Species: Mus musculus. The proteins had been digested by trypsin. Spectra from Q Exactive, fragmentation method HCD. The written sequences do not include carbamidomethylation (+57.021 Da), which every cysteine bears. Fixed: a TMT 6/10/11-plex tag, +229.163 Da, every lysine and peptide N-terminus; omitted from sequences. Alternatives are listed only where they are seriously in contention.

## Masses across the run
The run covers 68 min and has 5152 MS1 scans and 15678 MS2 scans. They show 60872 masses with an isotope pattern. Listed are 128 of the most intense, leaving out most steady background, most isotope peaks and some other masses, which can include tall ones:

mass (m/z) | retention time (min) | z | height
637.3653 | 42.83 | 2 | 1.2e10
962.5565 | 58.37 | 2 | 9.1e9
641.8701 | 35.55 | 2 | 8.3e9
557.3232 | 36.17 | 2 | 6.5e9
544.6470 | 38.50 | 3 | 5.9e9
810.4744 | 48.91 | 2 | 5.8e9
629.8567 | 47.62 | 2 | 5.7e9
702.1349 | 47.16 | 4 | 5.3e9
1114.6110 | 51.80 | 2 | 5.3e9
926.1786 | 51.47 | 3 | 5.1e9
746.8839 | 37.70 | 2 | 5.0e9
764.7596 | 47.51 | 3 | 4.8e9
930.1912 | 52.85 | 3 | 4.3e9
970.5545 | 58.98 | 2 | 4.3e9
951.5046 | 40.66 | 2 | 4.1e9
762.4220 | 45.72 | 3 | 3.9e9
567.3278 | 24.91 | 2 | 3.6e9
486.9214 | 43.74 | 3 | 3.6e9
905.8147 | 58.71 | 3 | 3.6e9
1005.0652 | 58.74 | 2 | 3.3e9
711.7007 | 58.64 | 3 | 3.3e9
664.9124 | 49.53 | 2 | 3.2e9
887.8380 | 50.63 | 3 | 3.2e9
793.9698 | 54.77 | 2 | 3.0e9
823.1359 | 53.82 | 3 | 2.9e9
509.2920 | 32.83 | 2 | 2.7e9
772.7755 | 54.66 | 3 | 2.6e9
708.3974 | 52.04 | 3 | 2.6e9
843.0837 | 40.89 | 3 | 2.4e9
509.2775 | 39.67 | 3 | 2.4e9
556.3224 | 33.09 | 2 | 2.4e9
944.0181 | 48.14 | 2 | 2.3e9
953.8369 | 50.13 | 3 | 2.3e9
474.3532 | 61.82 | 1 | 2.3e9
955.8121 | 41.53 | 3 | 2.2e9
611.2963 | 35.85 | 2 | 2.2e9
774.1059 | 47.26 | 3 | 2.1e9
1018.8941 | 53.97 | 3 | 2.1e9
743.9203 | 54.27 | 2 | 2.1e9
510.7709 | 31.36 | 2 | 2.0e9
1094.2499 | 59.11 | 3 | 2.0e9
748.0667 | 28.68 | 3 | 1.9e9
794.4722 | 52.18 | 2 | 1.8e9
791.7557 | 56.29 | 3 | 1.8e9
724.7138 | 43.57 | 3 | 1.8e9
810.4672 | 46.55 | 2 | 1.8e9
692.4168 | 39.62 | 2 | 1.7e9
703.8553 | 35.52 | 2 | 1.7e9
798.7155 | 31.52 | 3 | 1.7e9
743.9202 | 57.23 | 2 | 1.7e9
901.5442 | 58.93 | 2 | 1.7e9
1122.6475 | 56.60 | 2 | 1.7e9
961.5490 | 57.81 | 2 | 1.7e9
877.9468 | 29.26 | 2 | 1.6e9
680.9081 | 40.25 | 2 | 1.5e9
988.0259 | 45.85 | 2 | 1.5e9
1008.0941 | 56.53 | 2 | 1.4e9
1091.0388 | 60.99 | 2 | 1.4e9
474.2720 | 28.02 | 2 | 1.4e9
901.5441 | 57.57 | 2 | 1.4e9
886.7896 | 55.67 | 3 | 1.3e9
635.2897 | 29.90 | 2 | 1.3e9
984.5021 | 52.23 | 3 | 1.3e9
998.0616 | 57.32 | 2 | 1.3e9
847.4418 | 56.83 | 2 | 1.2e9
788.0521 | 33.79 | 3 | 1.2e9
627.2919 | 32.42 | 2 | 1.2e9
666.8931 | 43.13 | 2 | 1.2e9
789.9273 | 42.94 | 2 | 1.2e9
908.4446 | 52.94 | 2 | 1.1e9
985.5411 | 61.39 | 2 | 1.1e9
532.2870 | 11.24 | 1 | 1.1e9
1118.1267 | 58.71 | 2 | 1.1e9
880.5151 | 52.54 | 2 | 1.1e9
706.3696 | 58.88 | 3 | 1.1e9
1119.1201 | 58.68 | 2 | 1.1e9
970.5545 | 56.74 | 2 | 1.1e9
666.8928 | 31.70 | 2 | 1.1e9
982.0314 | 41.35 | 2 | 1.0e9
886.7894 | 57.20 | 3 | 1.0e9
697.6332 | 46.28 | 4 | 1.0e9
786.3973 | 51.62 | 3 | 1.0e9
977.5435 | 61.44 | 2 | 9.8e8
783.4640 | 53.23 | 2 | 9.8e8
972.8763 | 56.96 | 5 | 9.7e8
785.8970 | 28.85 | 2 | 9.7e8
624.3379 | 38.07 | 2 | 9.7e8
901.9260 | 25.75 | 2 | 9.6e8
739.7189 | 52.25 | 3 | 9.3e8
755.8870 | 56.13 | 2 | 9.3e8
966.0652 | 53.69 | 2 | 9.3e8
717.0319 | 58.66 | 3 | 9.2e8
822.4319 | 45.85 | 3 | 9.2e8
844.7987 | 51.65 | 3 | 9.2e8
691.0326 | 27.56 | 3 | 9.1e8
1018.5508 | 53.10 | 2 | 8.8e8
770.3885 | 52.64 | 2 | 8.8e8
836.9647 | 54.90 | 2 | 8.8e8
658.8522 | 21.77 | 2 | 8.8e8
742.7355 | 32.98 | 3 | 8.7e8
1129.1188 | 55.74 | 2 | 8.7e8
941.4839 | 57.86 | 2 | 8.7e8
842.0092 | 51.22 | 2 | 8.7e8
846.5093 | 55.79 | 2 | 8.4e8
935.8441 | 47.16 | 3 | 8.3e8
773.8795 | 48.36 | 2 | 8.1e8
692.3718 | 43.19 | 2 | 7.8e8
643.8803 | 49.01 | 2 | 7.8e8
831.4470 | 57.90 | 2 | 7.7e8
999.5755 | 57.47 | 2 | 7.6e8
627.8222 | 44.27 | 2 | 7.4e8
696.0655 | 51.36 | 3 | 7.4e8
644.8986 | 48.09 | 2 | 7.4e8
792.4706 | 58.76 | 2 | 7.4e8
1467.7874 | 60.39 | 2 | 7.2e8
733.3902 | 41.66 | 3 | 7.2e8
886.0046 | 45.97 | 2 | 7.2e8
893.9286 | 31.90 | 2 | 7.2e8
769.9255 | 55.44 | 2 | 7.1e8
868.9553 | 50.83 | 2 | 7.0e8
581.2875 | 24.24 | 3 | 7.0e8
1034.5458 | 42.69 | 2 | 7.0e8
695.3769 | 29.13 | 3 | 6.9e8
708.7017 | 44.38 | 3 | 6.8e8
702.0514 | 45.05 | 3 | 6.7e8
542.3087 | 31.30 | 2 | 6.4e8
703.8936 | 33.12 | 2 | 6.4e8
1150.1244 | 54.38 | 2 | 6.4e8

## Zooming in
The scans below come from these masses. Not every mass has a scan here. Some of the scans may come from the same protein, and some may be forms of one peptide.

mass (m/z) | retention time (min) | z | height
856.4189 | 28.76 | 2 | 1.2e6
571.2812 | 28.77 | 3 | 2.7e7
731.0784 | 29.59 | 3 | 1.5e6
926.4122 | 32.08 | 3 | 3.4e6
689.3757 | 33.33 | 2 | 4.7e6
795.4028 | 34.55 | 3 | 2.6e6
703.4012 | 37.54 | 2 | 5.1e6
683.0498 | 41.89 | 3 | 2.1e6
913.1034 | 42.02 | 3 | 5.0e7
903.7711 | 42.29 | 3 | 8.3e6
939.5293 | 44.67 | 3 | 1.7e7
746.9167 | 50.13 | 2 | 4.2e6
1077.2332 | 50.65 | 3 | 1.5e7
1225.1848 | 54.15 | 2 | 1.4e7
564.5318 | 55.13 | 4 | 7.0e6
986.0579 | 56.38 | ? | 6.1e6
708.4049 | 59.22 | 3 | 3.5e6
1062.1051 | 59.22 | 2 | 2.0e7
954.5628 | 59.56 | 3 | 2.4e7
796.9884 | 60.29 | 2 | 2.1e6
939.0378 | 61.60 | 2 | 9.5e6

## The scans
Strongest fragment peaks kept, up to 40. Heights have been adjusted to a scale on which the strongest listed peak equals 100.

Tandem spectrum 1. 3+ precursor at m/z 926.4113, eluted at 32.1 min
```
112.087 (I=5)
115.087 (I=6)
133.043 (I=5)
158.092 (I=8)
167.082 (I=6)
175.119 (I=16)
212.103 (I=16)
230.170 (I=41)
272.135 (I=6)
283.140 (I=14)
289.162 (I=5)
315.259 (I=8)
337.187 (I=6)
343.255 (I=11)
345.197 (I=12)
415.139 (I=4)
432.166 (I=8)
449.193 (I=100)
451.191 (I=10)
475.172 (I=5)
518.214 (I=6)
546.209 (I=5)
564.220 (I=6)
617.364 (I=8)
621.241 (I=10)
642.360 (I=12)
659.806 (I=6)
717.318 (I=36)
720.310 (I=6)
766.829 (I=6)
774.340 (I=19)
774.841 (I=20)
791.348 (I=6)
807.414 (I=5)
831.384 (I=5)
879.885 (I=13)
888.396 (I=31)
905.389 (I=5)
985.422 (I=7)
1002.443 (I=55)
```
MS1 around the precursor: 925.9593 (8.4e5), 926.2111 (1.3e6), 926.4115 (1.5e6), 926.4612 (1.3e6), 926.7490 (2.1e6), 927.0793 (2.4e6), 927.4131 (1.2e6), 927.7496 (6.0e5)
Assignments: 449.193 is y3 | 1002.443 is y9 | 230.170 is whole tag | 717.318 is b9++ | 888.396 is b12++ | 774.841 is b10++ isotope | 774.340 is b10++ | 175.119 is y1 | 212.103 is PN internal | 283.140 is PNA internal | 879.885 is b12-NH3++ | 642.360 is b3-NH3 | 343.255 is b1 | 621.241 is y5 | 432.166 is y3-NH3 | 158.092 is y1-NH3 | 315.259 is a1 | 985.422 is y9-NH3 | 659.806 is b8++ | 720.310 is y6 | 272.135 is y2-NH3 | 564.220 is y4 | 791.348 is y7 | 133.043 is imm(C(cam)) | 112.087 is imm(R-NH3) | 905.389 is y8 | 546.209 is y4-H2O | 289.162 is y2
Plausible peptides:
1) LCRPCQCNDNIDPNAVGN[+0.9840]CNR | 99%
Source protein: Laminin subunit gamma-1 (Lamc1, P02468)

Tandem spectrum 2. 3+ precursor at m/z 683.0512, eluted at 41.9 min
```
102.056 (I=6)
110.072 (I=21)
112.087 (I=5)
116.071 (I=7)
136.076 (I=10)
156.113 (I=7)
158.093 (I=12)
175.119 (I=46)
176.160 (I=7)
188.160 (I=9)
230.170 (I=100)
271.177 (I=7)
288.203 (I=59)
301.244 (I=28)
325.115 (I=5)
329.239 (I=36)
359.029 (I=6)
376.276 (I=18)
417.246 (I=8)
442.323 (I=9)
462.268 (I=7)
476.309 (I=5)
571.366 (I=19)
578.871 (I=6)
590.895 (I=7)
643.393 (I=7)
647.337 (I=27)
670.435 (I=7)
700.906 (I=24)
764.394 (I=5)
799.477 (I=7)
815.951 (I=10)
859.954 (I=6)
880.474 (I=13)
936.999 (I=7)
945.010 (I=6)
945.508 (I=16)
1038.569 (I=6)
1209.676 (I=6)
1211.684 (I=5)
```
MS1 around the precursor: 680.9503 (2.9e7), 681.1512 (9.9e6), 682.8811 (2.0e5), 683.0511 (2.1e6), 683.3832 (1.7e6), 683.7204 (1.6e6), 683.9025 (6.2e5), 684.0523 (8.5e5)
Assignments: 230.170 is whole tag | 288.203 is y2 | 175.119 is y1 | 329.239 is b1 | 301.244 is a1 | 647.337 is y5 | 700.906 is b8++ | 571.366 is b3 | 880.474 is b11++ | 158.093 is y1-NH3 | 815.951 is b10++ | 442.323 is b2 | 417.246 is y3 | 271.177 is y2-NH3 | 799.477 is b5 | 643.393 is b7++ | 670.435 is b4 | 859.954 is y12++ | 102.056 is imm(E) | 578.871 is b6++ | 112.087 is imm(R-NH3)
Plausible peptides:
1) VLEVEKEDTEELR | 99%
Source protein: G patch domain-containing protein 8 (Gpatch8, A2A6A1)

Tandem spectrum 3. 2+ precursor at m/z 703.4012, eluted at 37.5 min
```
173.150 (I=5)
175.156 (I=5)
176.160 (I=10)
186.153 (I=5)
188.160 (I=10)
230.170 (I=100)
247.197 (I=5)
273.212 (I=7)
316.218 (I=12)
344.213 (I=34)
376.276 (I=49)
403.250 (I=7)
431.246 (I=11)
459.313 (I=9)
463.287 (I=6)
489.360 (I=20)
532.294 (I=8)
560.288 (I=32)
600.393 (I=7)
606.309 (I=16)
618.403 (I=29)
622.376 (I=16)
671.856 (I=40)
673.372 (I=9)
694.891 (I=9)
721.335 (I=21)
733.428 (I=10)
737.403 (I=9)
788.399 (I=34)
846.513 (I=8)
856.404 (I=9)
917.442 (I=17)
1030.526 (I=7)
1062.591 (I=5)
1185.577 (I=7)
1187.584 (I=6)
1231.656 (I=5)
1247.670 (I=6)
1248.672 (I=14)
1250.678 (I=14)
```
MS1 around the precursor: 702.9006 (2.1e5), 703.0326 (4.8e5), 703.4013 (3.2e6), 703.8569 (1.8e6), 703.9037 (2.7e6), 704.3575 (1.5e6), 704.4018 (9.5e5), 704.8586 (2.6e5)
Assignments: 230.170 is whole tag | 376.276 is y1 | 344.213 is b1 | 788.399 is b5 | 560.288 is b3 | 618.403 is y3 | 489.360 is y2 | 917.442 is b6 | 316.218 is a1 | 431.246 is b2 | 733.428 is y4 | 694.891 is parent-NH3++ | 673.372 is b4 | 532.294 is a3 | 846.513 is y5 | 403.250 is a2 | 1030.526 is b7 | 600.393 is y3-H2O | 1062.591 is y7
Plausible peptides:
1) NSEIDELK | 99%
Source protein: Pericentrin (Pcnt, P48725)

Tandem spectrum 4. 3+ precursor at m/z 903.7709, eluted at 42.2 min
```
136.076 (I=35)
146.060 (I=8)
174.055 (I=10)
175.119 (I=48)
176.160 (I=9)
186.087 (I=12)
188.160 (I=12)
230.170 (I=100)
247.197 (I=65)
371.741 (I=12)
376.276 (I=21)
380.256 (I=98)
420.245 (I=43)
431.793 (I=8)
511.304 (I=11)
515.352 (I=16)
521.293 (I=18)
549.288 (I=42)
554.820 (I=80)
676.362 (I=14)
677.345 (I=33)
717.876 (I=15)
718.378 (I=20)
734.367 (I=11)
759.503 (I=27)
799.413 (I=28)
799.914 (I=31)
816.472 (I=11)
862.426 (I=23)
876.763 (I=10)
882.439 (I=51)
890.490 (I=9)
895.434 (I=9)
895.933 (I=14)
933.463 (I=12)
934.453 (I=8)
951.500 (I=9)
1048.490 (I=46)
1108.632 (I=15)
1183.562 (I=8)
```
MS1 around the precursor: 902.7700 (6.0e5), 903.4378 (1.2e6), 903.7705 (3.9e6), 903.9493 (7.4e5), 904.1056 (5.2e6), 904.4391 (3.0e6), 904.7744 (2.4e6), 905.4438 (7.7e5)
Assignments: 230.170 is whole tag | 380.256 is y4++ | 554.820 is y7++ | 882.439 is parent-CH4SO+++ | 175.119 is y1 | 1048.490 is b7 | 420.245 is b1 | 549.288 is b2 | 136.076 is imm(Y) | 677.345 is b3 | 759.503 is y4 | 862.426 is b5 | 521.293 is a2 | 515.352 is y2-NH3 | 1108.632 is y7 | 676.362 is y10++ | 933.463 is b6 | 371.741 is y4-NH3++ | 186.087 is QG internal | 511.304 is y6++ | 734.367 is b4
Plausible peptides:
1) W[+3.9949]EQGQADYM[+15.9949]GADSFDNIKR | 90%
Source protein: Glycogenin-1 (Gyg1, Q9R062)

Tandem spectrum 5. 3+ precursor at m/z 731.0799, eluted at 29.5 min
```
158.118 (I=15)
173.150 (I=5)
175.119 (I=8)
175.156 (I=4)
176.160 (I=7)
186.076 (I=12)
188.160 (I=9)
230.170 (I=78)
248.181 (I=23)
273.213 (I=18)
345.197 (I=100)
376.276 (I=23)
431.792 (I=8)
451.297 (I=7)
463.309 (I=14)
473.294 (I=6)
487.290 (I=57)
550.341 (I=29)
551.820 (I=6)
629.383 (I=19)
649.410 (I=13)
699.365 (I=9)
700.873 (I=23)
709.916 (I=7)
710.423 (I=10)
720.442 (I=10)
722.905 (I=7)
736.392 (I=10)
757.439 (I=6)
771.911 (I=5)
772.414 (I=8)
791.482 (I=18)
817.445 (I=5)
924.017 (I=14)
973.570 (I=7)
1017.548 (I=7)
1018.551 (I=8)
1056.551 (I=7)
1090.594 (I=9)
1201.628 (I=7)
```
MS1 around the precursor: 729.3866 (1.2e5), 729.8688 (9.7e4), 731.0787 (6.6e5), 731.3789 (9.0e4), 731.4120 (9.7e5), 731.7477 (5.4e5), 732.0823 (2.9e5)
Assignments: 345.197 is b1 | 230.170 is whole tag | 487.290 is b5++ | 550.341 is y3 | 376.276 is y1 | 700.873 is b9++ | 629.383 is GVKD internal | 791.482 is y6 | 924.017 is y14++ | 463.309 is y2 | 649.410 is y4 | 736.392 is b10++ | 720.442 is y5 | 1090.594 is y9 | 772.414 is b11++ isotope | 1201.628 is y10-NH3 | 973.570 is b5 | 473.294 is a3 | 771.911 is b11++
Plausible peptides:
1) N[+0.9840]GVKDQPSDAAVSSK | 99%
Source protein: Mitogen-activated protein kinase 9 (Mapk9, Q9WTU6)

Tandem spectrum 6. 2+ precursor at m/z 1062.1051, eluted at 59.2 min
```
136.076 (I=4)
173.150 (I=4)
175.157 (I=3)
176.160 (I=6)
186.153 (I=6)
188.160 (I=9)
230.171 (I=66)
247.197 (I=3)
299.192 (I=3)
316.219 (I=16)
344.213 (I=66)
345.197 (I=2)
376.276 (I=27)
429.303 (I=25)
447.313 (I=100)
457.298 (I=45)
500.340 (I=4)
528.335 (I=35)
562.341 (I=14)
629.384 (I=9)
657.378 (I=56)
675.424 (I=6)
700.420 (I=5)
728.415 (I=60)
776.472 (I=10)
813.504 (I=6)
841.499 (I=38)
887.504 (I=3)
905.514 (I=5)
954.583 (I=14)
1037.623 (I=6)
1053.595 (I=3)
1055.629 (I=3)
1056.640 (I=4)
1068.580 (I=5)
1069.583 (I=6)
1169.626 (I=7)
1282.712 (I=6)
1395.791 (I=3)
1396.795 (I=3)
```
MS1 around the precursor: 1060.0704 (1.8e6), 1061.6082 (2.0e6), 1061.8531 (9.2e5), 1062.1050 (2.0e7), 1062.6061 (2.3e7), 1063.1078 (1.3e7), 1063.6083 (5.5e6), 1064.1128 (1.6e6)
Assignments: 447.313 is y2 | 230.171 is whole tag | 344.213 is b1 | 728.415 is b5 | 657.378 is b4 | 457.298 is b2 | 841.499 is b6 | 528.335 is b3 | 376.276 is y1 | 429.303 is a2 | 316.219 is a1 | 562.341 is y3 | 954.583 is b7 | 776.472 is y5 | 629.384 is a4 | 1169.626 is y8 | 675.424 is y4 | 1282.712 is y9 | 813.504 is a6 | 1037.623 is b8-H2O | 1069.583 is y7 isotope | 700.420 is a5 | 905.514 is y6 | 1068.580 is y7 | 500.340 is a3 | 136.076 is imm(Y) | 1056.640 is b8 isotope | 1055.629 is b8 | 1396.795 is y10 isotope | 1395.791 is y10 | 887.504 is y6-H2O | 1053.595 is parent-NH3++
Plausible peptides:
1) NLAEALLTYETLDAK | 99%
Source protein: ATP-dependent zinc metalloprotease YME1L1 (Yme1l1, O88967)

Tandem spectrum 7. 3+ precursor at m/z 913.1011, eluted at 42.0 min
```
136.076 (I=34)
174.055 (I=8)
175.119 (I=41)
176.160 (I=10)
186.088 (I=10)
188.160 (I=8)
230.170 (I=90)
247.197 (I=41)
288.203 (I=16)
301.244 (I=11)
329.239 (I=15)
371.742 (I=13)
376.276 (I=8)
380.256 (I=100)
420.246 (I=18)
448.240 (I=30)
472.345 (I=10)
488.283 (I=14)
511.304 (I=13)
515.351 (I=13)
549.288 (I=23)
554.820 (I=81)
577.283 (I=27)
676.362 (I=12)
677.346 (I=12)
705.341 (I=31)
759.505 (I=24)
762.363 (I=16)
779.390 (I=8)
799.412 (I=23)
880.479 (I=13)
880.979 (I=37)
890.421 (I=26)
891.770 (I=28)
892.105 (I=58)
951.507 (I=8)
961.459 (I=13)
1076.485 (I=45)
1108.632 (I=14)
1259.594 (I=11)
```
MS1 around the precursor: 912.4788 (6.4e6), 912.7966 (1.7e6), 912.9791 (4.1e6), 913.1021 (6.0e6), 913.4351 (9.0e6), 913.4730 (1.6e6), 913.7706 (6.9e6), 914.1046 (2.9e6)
Compared with scan 4, this peptide measures about 27.99 Da heavier. The peaks in common include that scan's y1, y4, y4++, y6++, y7, y7++ and y10++. Moved by the same mass: scan 4's b1 to 448.240, b2 to 577.283, b3 to 705.341, b4 to 762.363, b5 to 890.421.
Assignments: 380.256 is y4++ | 230.170 is whole tag | 554.820 is y7++ | 892.105 is parent-CH4SO+++ isotope | 1076.485 is b7 | 175.119 is y1 | 136.076 is imm(Y) | 705.341 is b3 | 448.240 is b1 | 891.770 is parent-CH4SO+++ | 577.283 is b2 | 890.421 is b5 | 759.505 is y4 | 549.288 is a2 | 420.246 is a1 | 762.363 is b4 | 1108.632 is y7 | 515.351 is y2-NH3 | 511.304 is y6++ | 961.459 is b6 | 371.742 is y4-NH3++ | 677.346 is a3 | 676.362 is y10++ | 186.088 is QG internal
Plausible peptides:
1) W[+31.9898]EQGQADYM[+15.9949]GADSFDNIKR | 90%
Source protein: Glycogenin-1 (Gyg1, Q9R062)

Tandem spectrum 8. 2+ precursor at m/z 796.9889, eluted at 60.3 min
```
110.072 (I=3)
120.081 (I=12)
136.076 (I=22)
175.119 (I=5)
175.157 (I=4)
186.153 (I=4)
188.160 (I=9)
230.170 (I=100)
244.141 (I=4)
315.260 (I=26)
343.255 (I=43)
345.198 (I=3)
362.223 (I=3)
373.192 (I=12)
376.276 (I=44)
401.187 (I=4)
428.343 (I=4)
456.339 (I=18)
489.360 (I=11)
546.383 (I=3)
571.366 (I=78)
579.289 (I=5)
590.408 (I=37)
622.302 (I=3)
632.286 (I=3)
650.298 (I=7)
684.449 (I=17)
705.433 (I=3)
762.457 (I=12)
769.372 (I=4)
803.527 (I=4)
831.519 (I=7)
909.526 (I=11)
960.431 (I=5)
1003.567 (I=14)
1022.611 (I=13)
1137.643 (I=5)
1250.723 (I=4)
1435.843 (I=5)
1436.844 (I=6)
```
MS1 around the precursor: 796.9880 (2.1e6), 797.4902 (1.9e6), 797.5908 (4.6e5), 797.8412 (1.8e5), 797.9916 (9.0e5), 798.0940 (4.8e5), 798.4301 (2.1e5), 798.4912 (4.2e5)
Assignments: 230.170 is whole tag | 571.366 is b3 | 376.276 is y1 | 343.255 is b1 | 590.408 is y3 | 315.260 is a1 | 456.339 is b2 | 684.449 is b4 | 1003.567 is b7 | 1022.611 is y7 | 762.457 is y5 | 120.081 is imm(F) | 909.526 is y6 | 489.360 is y2 | 831.519 is b5 | 1137.643 is y8 | 1250.723 is y9 | 803.527 is a5 | 428.343 is a2 | 705.433 is y4
Plausible peptides:
1) LLDLFGDTLK | 99%
Source protein: Pericentrin (Pcnt, P48725)

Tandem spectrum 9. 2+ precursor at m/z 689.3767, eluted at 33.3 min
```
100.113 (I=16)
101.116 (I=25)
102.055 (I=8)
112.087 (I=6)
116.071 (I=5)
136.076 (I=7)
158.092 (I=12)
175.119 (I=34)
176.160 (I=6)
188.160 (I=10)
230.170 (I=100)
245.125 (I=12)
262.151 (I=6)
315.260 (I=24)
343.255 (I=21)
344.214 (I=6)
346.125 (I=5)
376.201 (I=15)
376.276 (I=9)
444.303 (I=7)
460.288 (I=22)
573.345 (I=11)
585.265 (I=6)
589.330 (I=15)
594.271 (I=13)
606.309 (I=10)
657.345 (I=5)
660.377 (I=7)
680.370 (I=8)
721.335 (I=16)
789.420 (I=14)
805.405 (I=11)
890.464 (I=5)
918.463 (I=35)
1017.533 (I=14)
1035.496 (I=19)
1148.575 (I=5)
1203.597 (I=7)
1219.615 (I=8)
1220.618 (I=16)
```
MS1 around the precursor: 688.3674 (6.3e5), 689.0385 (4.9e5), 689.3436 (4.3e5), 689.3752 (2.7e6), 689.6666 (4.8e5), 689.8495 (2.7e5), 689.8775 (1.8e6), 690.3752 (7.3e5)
Assignments: 230.170 is whole tag | 918.463 is b6 | 175.119 is y1 | 315.260 is a1 | 460.288 is y4 | 343.255 is b1 | 1035.496 is y9 | 589.330 is y5 | 1017.533 is b7 | 789.420 is b5 | 158.092 is y1-NH3 | 245.125 is y2-NH3 | 573.345 is b3 | 805.405 is y7 | 680.370 is parent-H2O++ | 102.055 is imm(E) | 444.303 is b2 | 660.377 is b4 | 262.151 is y2 | 112.087 is imm(R-NH3) | 890.464 is a6 | 346.125 is ESE internal
Plausible peptides:
1) ITESEEVVSR | 99%
Source protein: Prelamin-A/C (Lmna, P48678)

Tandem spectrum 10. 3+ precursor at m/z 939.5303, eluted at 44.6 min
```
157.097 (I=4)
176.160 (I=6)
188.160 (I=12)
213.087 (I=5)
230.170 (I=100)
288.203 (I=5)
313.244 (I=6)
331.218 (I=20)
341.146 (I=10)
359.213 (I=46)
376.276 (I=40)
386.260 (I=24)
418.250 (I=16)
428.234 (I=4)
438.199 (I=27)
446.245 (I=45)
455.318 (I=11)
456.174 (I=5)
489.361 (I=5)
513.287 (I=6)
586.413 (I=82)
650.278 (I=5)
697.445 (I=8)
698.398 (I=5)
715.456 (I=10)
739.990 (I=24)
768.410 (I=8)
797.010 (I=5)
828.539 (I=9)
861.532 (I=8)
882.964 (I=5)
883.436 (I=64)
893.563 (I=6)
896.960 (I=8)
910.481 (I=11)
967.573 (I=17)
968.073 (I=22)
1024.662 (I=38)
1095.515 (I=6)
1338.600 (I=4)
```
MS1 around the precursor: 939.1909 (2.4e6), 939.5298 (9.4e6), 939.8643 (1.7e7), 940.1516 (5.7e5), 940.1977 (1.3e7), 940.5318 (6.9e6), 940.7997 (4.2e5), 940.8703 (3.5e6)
Assignments: 230.170 is whole tag | 586.413 is y3 | 883.436 is b6 | 359.213 is b1 | 446.245 is b2 | 376.276 is y1 | 1024.662 is y7 | 438.199 is PPQD internal | 739.990 is y9++ | 968.073 is y13++ isotope | 331.218 is a1 | 967.573 is y13++ | 418.250 is a2 | 910.481 is PDENPK internal | 455.318 is PK internal | 341.146 is PQD internal | 715.456 is y4 | 828.539 is y5 | 896.960 is b12++ | 768.410 is b5 | 697.445 is y4-H2O | 861.532 is y11++ | 1095.515 is b8 | 893.563 is PKPVLE internal | 650.278 is PPQDPD internal | 797.010 is y10++ | 456.174 is QDPD internal | 213.087 is DP internal | 489.361 is y2 | 428.234 is b2-H2O | 1338.600 is b10
Plausible peptides:
1) ESPPQDPDENPKPVLEPLK | 99%
Source protein: Obscurin-like protein 1 (Obsl1, D3YYU8)

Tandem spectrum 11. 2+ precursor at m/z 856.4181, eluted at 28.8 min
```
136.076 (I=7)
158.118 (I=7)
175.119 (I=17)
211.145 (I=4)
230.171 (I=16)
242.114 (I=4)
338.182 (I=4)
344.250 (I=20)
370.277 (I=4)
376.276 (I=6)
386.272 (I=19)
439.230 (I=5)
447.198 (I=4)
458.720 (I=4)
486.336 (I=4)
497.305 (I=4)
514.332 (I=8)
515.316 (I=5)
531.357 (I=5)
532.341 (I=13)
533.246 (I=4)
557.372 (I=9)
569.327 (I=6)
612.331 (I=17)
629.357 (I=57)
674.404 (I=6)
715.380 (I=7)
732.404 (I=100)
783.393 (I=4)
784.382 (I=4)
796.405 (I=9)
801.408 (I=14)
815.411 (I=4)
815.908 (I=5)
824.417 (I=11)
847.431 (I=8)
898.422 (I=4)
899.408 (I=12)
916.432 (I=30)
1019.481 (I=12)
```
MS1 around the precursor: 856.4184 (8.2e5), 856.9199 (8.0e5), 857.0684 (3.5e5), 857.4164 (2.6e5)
Assignments: 732.404 is y6-CH4SO | 629.357 is b3 | 916.432 is b6 | 386.272 is b1 | 175.119 is y1 | 612.331 is b3-NH3 | 230.171 is whole tag | 801.408 is b5 | 899.408 is b6-NH3 | 1019.481 is y9-CH4SO | 824.417 is parent-CH4SO++ | 796.405 is y6 | 847.431 is y7-CH4SO | 514.332 is b2 | 136.076 is imm(Y) | 439.230 is y3 | 898.422 is b6-H2O | 497.305 is b2-NH3 | 486.336 is a2 | 458.720 is b6++ | 211.145 is PL internal | 783.393 is b5-H2O | 784.382 is b5-NH3 | 338.182 is y2
Plausible peptides:
1) RQN[+0.9840]GDDPLM[+15.9949]TYR | 90%
2) RQN[+0.9840]GDDP[+15.9949]LMTYR | 10%
Source protein: Prelamin-A/C (Lmna, P48678)

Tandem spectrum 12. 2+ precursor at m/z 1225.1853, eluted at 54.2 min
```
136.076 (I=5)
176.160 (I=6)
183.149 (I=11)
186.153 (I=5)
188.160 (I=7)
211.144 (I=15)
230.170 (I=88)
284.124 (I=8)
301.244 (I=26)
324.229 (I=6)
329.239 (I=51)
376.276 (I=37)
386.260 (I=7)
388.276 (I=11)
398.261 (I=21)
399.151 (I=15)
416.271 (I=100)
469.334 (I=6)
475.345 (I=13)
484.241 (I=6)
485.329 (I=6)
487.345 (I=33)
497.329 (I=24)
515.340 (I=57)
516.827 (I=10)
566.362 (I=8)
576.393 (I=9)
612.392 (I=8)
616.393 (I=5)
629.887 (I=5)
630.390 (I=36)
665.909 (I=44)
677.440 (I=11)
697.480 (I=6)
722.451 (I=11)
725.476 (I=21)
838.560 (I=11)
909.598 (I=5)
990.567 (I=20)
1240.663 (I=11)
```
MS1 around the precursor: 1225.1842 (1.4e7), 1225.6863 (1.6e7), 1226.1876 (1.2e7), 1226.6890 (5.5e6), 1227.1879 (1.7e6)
Assignments: 416.271 is b2 | 230.170 is whole tag | 515.340 is b3 | 329.239 is b1 | 376.276 is y1 | 487.345 is a3 | 301.244 is a1 | 497.329 is b3-H2O | 725.476 is b5 | 398.261 is b2-H2O | 990.567 is y7 | 211.144 is PL internal | 475.345 is y2 | 388.276 is a2 | 838.560 is b6 | 1240.663 is y9 | 183.149 is PL-CO internal | 677.440 is y4 | 576.393 is y3 | 612.392 is b4 | 324.229 is PLI internal | 697.480 is a5 | 909.598 is b7 | 136.076 is imm(Y)
Plausible peptides:
1) VSVPLIAQGN[+0.9840]SYPSETTVK | 70%
2) VSVPLIAQ[+0.9840]GNSYPSETTVK | 25%
Source protein: Laminin subunit gamma-1 (Lamc1, P02468)

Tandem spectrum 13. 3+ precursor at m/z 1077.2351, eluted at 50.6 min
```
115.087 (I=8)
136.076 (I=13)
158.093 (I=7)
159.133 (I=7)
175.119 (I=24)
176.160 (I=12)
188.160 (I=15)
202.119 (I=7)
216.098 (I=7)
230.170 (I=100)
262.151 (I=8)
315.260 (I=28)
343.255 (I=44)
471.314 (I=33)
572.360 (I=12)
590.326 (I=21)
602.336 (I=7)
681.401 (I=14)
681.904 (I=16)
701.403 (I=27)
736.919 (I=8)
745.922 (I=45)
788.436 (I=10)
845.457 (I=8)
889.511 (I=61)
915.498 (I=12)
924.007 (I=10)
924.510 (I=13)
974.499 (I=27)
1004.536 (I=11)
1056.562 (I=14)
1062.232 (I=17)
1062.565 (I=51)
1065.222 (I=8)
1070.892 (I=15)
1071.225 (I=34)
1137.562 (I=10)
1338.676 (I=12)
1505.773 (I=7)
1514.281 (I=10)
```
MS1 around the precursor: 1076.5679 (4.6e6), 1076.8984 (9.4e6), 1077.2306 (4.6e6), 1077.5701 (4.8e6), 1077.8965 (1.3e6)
Assignments: 230.170 is whole tag | 889.511 is y8 | 745.922 is y11++ | 343.255 is b1 | 1071.225 is parent-NH3+++ isotope | 471.314 is b2 | 315.260 is a1 | 974.499 is b7 | 701.403 is b4 | 175.119 is y1 | 590.326 is y5 | 681.904 is y10++ isotope | 1070.892 is parent-NH3+++ | 681.401 is y10++ | 136.076 is imm(Y) | 572.360 is b3 | 915.498 is y14-H2O++ | 1004.536 is y9 | 1137.562 is b8 | 788.436 is b5 | 736.919 is y11-H2O++ | 845.457 is b6 | 262.151 is y2 | 216.098 is SQ internal | 158.093 is y1-NH3 | 602.336 is DEK internal
Plausible peptides:
1) LQTESGEYSRQ[+0.9840]LDEKDSLVSQLSR as its M+2 isotope | 65%
2) LQTESGEYSRQLDEKDSLVSQLSR as its M+3 isotope | 25%
Source protein: Myosin-1 (Myh1, Q5SX40)

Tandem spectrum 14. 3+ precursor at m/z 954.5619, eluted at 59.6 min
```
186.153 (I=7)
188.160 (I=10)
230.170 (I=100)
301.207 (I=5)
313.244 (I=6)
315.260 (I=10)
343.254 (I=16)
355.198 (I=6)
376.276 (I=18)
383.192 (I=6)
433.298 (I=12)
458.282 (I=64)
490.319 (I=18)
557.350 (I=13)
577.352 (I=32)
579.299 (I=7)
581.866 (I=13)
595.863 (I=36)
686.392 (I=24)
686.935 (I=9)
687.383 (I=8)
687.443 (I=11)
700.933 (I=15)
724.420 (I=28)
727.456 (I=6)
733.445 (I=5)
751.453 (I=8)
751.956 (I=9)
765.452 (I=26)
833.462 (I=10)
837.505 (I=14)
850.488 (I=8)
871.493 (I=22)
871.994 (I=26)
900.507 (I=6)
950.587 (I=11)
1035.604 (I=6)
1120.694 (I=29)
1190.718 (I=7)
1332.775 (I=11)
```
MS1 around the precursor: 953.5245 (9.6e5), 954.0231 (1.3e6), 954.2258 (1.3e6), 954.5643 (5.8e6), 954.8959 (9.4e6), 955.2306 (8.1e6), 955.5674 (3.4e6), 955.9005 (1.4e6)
Assignments: 230.170 is whole tag | 458.282 is b2 | 595.863 is b6++ | 577.352 is y4 | 1120.694 is y9 | 724.420 is y5 | 871.994 is b11++ isotope | 765.452 is b9++ | 686.392 is b4 | 871.493 is b11++ | 490.319 is y3 | 376.276 is y1 | 343.254 is b1 | 700.933 is b8++ | 837.505 is y6 | 557.350 is b3 | 433.298 is y2 | 1332.775 is y11 | 950.587 is y7 | 315.260 is a1 | 833.462 is b5 | 1190.718 is b6 | 383.192 is PN[+0.9840]GI internal | 733.445 is VEFK internal
Plausible peptides:
1) LDVEFKPLEPN[+0.9840]GILLFSGGK | 98%
Source protein: Basement membrane-specific heparan sulfate proteoglycan core protein (Hspg2, Q05793)

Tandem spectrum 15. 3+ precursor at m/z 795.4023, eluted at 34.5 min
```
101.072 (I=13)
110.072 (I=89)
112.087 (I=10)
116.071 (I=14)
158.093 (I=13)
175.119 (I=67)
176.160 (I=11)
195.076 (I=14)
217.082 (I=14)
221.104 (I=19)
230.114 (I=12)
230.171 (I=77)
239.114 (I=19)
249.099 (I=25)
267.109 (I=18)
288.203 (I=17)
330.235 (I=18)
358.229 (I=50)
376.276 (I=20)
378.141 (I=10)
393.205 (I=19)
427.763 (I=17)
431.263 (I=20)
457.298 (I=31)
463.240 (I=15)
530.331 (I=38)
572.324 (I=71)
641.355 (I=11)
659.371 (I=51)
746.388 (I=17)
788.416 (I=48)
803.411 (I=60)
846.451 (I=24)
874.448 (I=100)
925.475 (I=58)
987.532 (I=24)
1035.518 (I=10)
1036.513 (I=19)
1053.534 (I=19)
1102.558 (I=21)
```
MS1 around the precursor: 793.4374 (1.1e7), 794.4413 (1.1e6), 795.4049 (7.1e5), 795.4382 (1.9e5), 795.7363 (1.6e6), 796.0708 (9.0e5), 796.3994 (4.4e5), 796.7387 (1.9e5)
Assignments: 874.448 is b7 | 110.072 is imm(H) | 230.171 is whole tag | 572.324 is b3 | 175.119 is y1 | 803.411 is b6 | 925.475 is y7 | 659.371 is y5 | 358.229 is b1 | 788.416 is y6 | 530.331 is y4 | 457.298 is b2 | 249.099 is HE-H2O internal | 846.451 is a7 | 987.532 is b8 | 1102.558 is b9 | 431.263 is y3 | 1053.534 is y8 | 1036.513 is y8-NH3 | 239.114 is HE-CO internal | 330.235 is a1 | 267.109 is HE internal | 746.388 is b5 | 288.203 is y2 | 463.240 is y7++ | 217.082 is DT internal | 101.072 is imm(Q) | 158.093 is y1-NH3 | 230.114 is TQ internal | 1035.518 is y8-H2O | 112.087 is imm(R-NH3)
Plausible peptides:
1) QVDSSGAIDTQQHEEVE[+14.0157]LR | 90%
Source protein: Ankyrin-1 (Ank1, Q02357)

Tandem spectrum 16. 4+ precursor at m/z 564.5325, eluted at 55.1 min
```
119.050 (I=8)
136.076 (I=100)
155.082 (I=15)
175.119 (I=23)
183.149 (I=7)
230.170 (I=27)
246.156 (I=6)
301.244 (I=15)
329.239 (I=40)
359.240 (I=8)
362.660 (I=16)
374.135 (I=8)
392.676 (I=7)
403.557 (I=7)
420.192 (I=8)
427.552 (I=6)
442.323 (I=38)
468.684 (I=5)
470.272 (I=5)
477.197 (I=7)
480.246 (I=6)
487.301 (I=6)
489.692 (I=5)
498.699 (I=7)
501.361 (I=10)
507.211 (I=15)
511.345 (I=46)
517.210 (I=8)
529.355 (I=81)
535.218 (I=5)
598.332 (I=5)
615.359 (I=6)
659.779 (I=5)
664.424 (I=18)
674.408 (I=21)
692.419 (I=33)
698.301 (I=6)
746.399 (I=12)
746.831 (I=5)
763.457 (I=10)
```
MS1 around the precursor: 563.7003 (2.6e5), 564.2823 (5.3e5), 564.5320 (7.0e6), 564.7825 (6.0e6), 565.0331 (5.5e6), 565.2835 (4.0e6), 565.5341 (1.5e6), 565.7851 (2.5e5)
Assignments: 136.076 is imm(Y) | 529.355 is b3 | 511.345 is b3-H2O | 329.239 is b1 | 442.323 is b2 | 692.419 is b4 | 230.170 is whole tag | 175.119 is y1 | 674.408 is b4-H2O | 664.424 is a4 | 507.211 is y8++ | 155.082 is PG internal | 301.244 is a1 | 746.399 is y6 | 501.361 is a3 | 763.457 is b5 | 359.240 is y3 | 498.699 is y8-NH3++ | 698.301 is y12++ | 246.156 is y2 | 487.301 is y4 | 615.359 is y5 | 480.246 is PGPLD internal | 746.831 is y13++ | 470.272 is y4-NH3 | 598.332 is y5-NH3
Plausible peptides:
1) VLSYAPGPLDNDMQQLAR + a calcium ion in place of two protons (+37.947 Da) (site open) | 90%
Source protein: Sepiapterin reductase (Spr, Q64105)

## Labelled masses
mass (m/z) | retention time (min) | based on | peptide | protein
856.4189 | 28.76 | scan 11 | RQN[+0.9840]GDDPLM[+15.9949]TYR (site uncertain) | Lmna
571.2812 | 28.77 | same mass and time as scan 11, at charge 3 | RQN[+0.9840]GDDPLM[+15.9949]TYR (site uncertain) | Lmna
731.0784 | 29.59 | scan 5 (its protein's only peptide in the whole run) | N[+0.9840]GVKDQPSDAAVSSK | Mapk9 (rests on one peptide)
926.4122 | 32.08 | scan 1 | LCRPCQCNDNIDPNAVGN[+0.9840]CNR | Lamc1
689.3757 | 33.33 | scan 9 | ITESEEVVSR | Lmna
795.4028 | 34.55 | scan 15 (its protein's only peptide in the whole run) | QVDSSGAIDTQQHEEVE[+14.0157]LR | Ank1 (rests on one peptide)
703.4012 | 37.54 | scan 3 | NSEIDELK | Pcnt
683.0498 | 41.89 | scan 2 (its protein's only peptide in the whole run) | VLEVEKEDTEELR | Gpatch8 (rests on one peptide)
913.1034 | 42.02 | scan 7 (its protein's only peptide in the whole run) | W[+31.9898]EQGQADYM[+15.9949]GADSFDNIKR | Gyg1 (rests on one peptide)
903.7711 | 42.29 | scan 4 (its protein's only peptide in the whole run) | W[+3.9949]EQGQADYM[+15.9949]GADSFDNIKR | Gyg1 (rests on one peptide)
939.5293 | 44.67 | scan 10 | ESPPQDPDENPKPVLEPLK | Obsl1
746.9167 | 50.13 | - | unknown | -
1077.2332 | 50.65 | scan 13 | LQTESGEYSRQ[+0.9840]LDEKDSLVSQLSR as its M+2 isotope (uncertain) | Myh1
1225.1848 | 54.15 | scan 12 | VSVPLIAQGN[+0.9840]SYPSETTVK (site uncertain) | Lamc1
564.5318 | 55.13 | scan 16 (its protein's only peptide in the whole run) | VLSYAPGPLDNDMQQLAR with a calcium ion in place of two protons (+37.947 Da); the site is not settled | Spr (rests on one peptide)
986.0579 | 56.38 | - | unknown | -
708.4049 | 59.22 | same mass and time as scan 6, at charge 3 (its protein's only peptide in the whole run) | NLAEALLTYETLDAK | Yme1l1 (rests on one peptide)
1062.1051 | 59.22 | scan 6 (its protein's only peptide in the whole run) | NLAEALLTYETLDAK | Yme1l1 (rests on one peptide)
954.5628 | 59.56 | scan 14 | LDVEFKPLEPN[+0.9840]GILLFSGGK | Hspg2
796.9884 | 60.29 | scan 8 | LLDLFGDTLK | Pcnt
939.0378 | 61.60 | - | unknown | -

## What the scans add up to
- Scans 1 and 12: 2 peptides of Laminin subunit gamma-1 (Lamc1, P02468). These scans cover residues 602-620 and 822-842 of its 1607 residues.
- Scans 3 and 8: 2 peptides of Pericentrin (Pcnt, P48725). These scans cover residues 939-948 and 1436-1443 of its 2898 residues.
- Scans 9 and 11: 2 peptides of Prelamin-A/C (Lmna, P48678). These scans cover residues 63-72 and 471-482 of its 665 residues.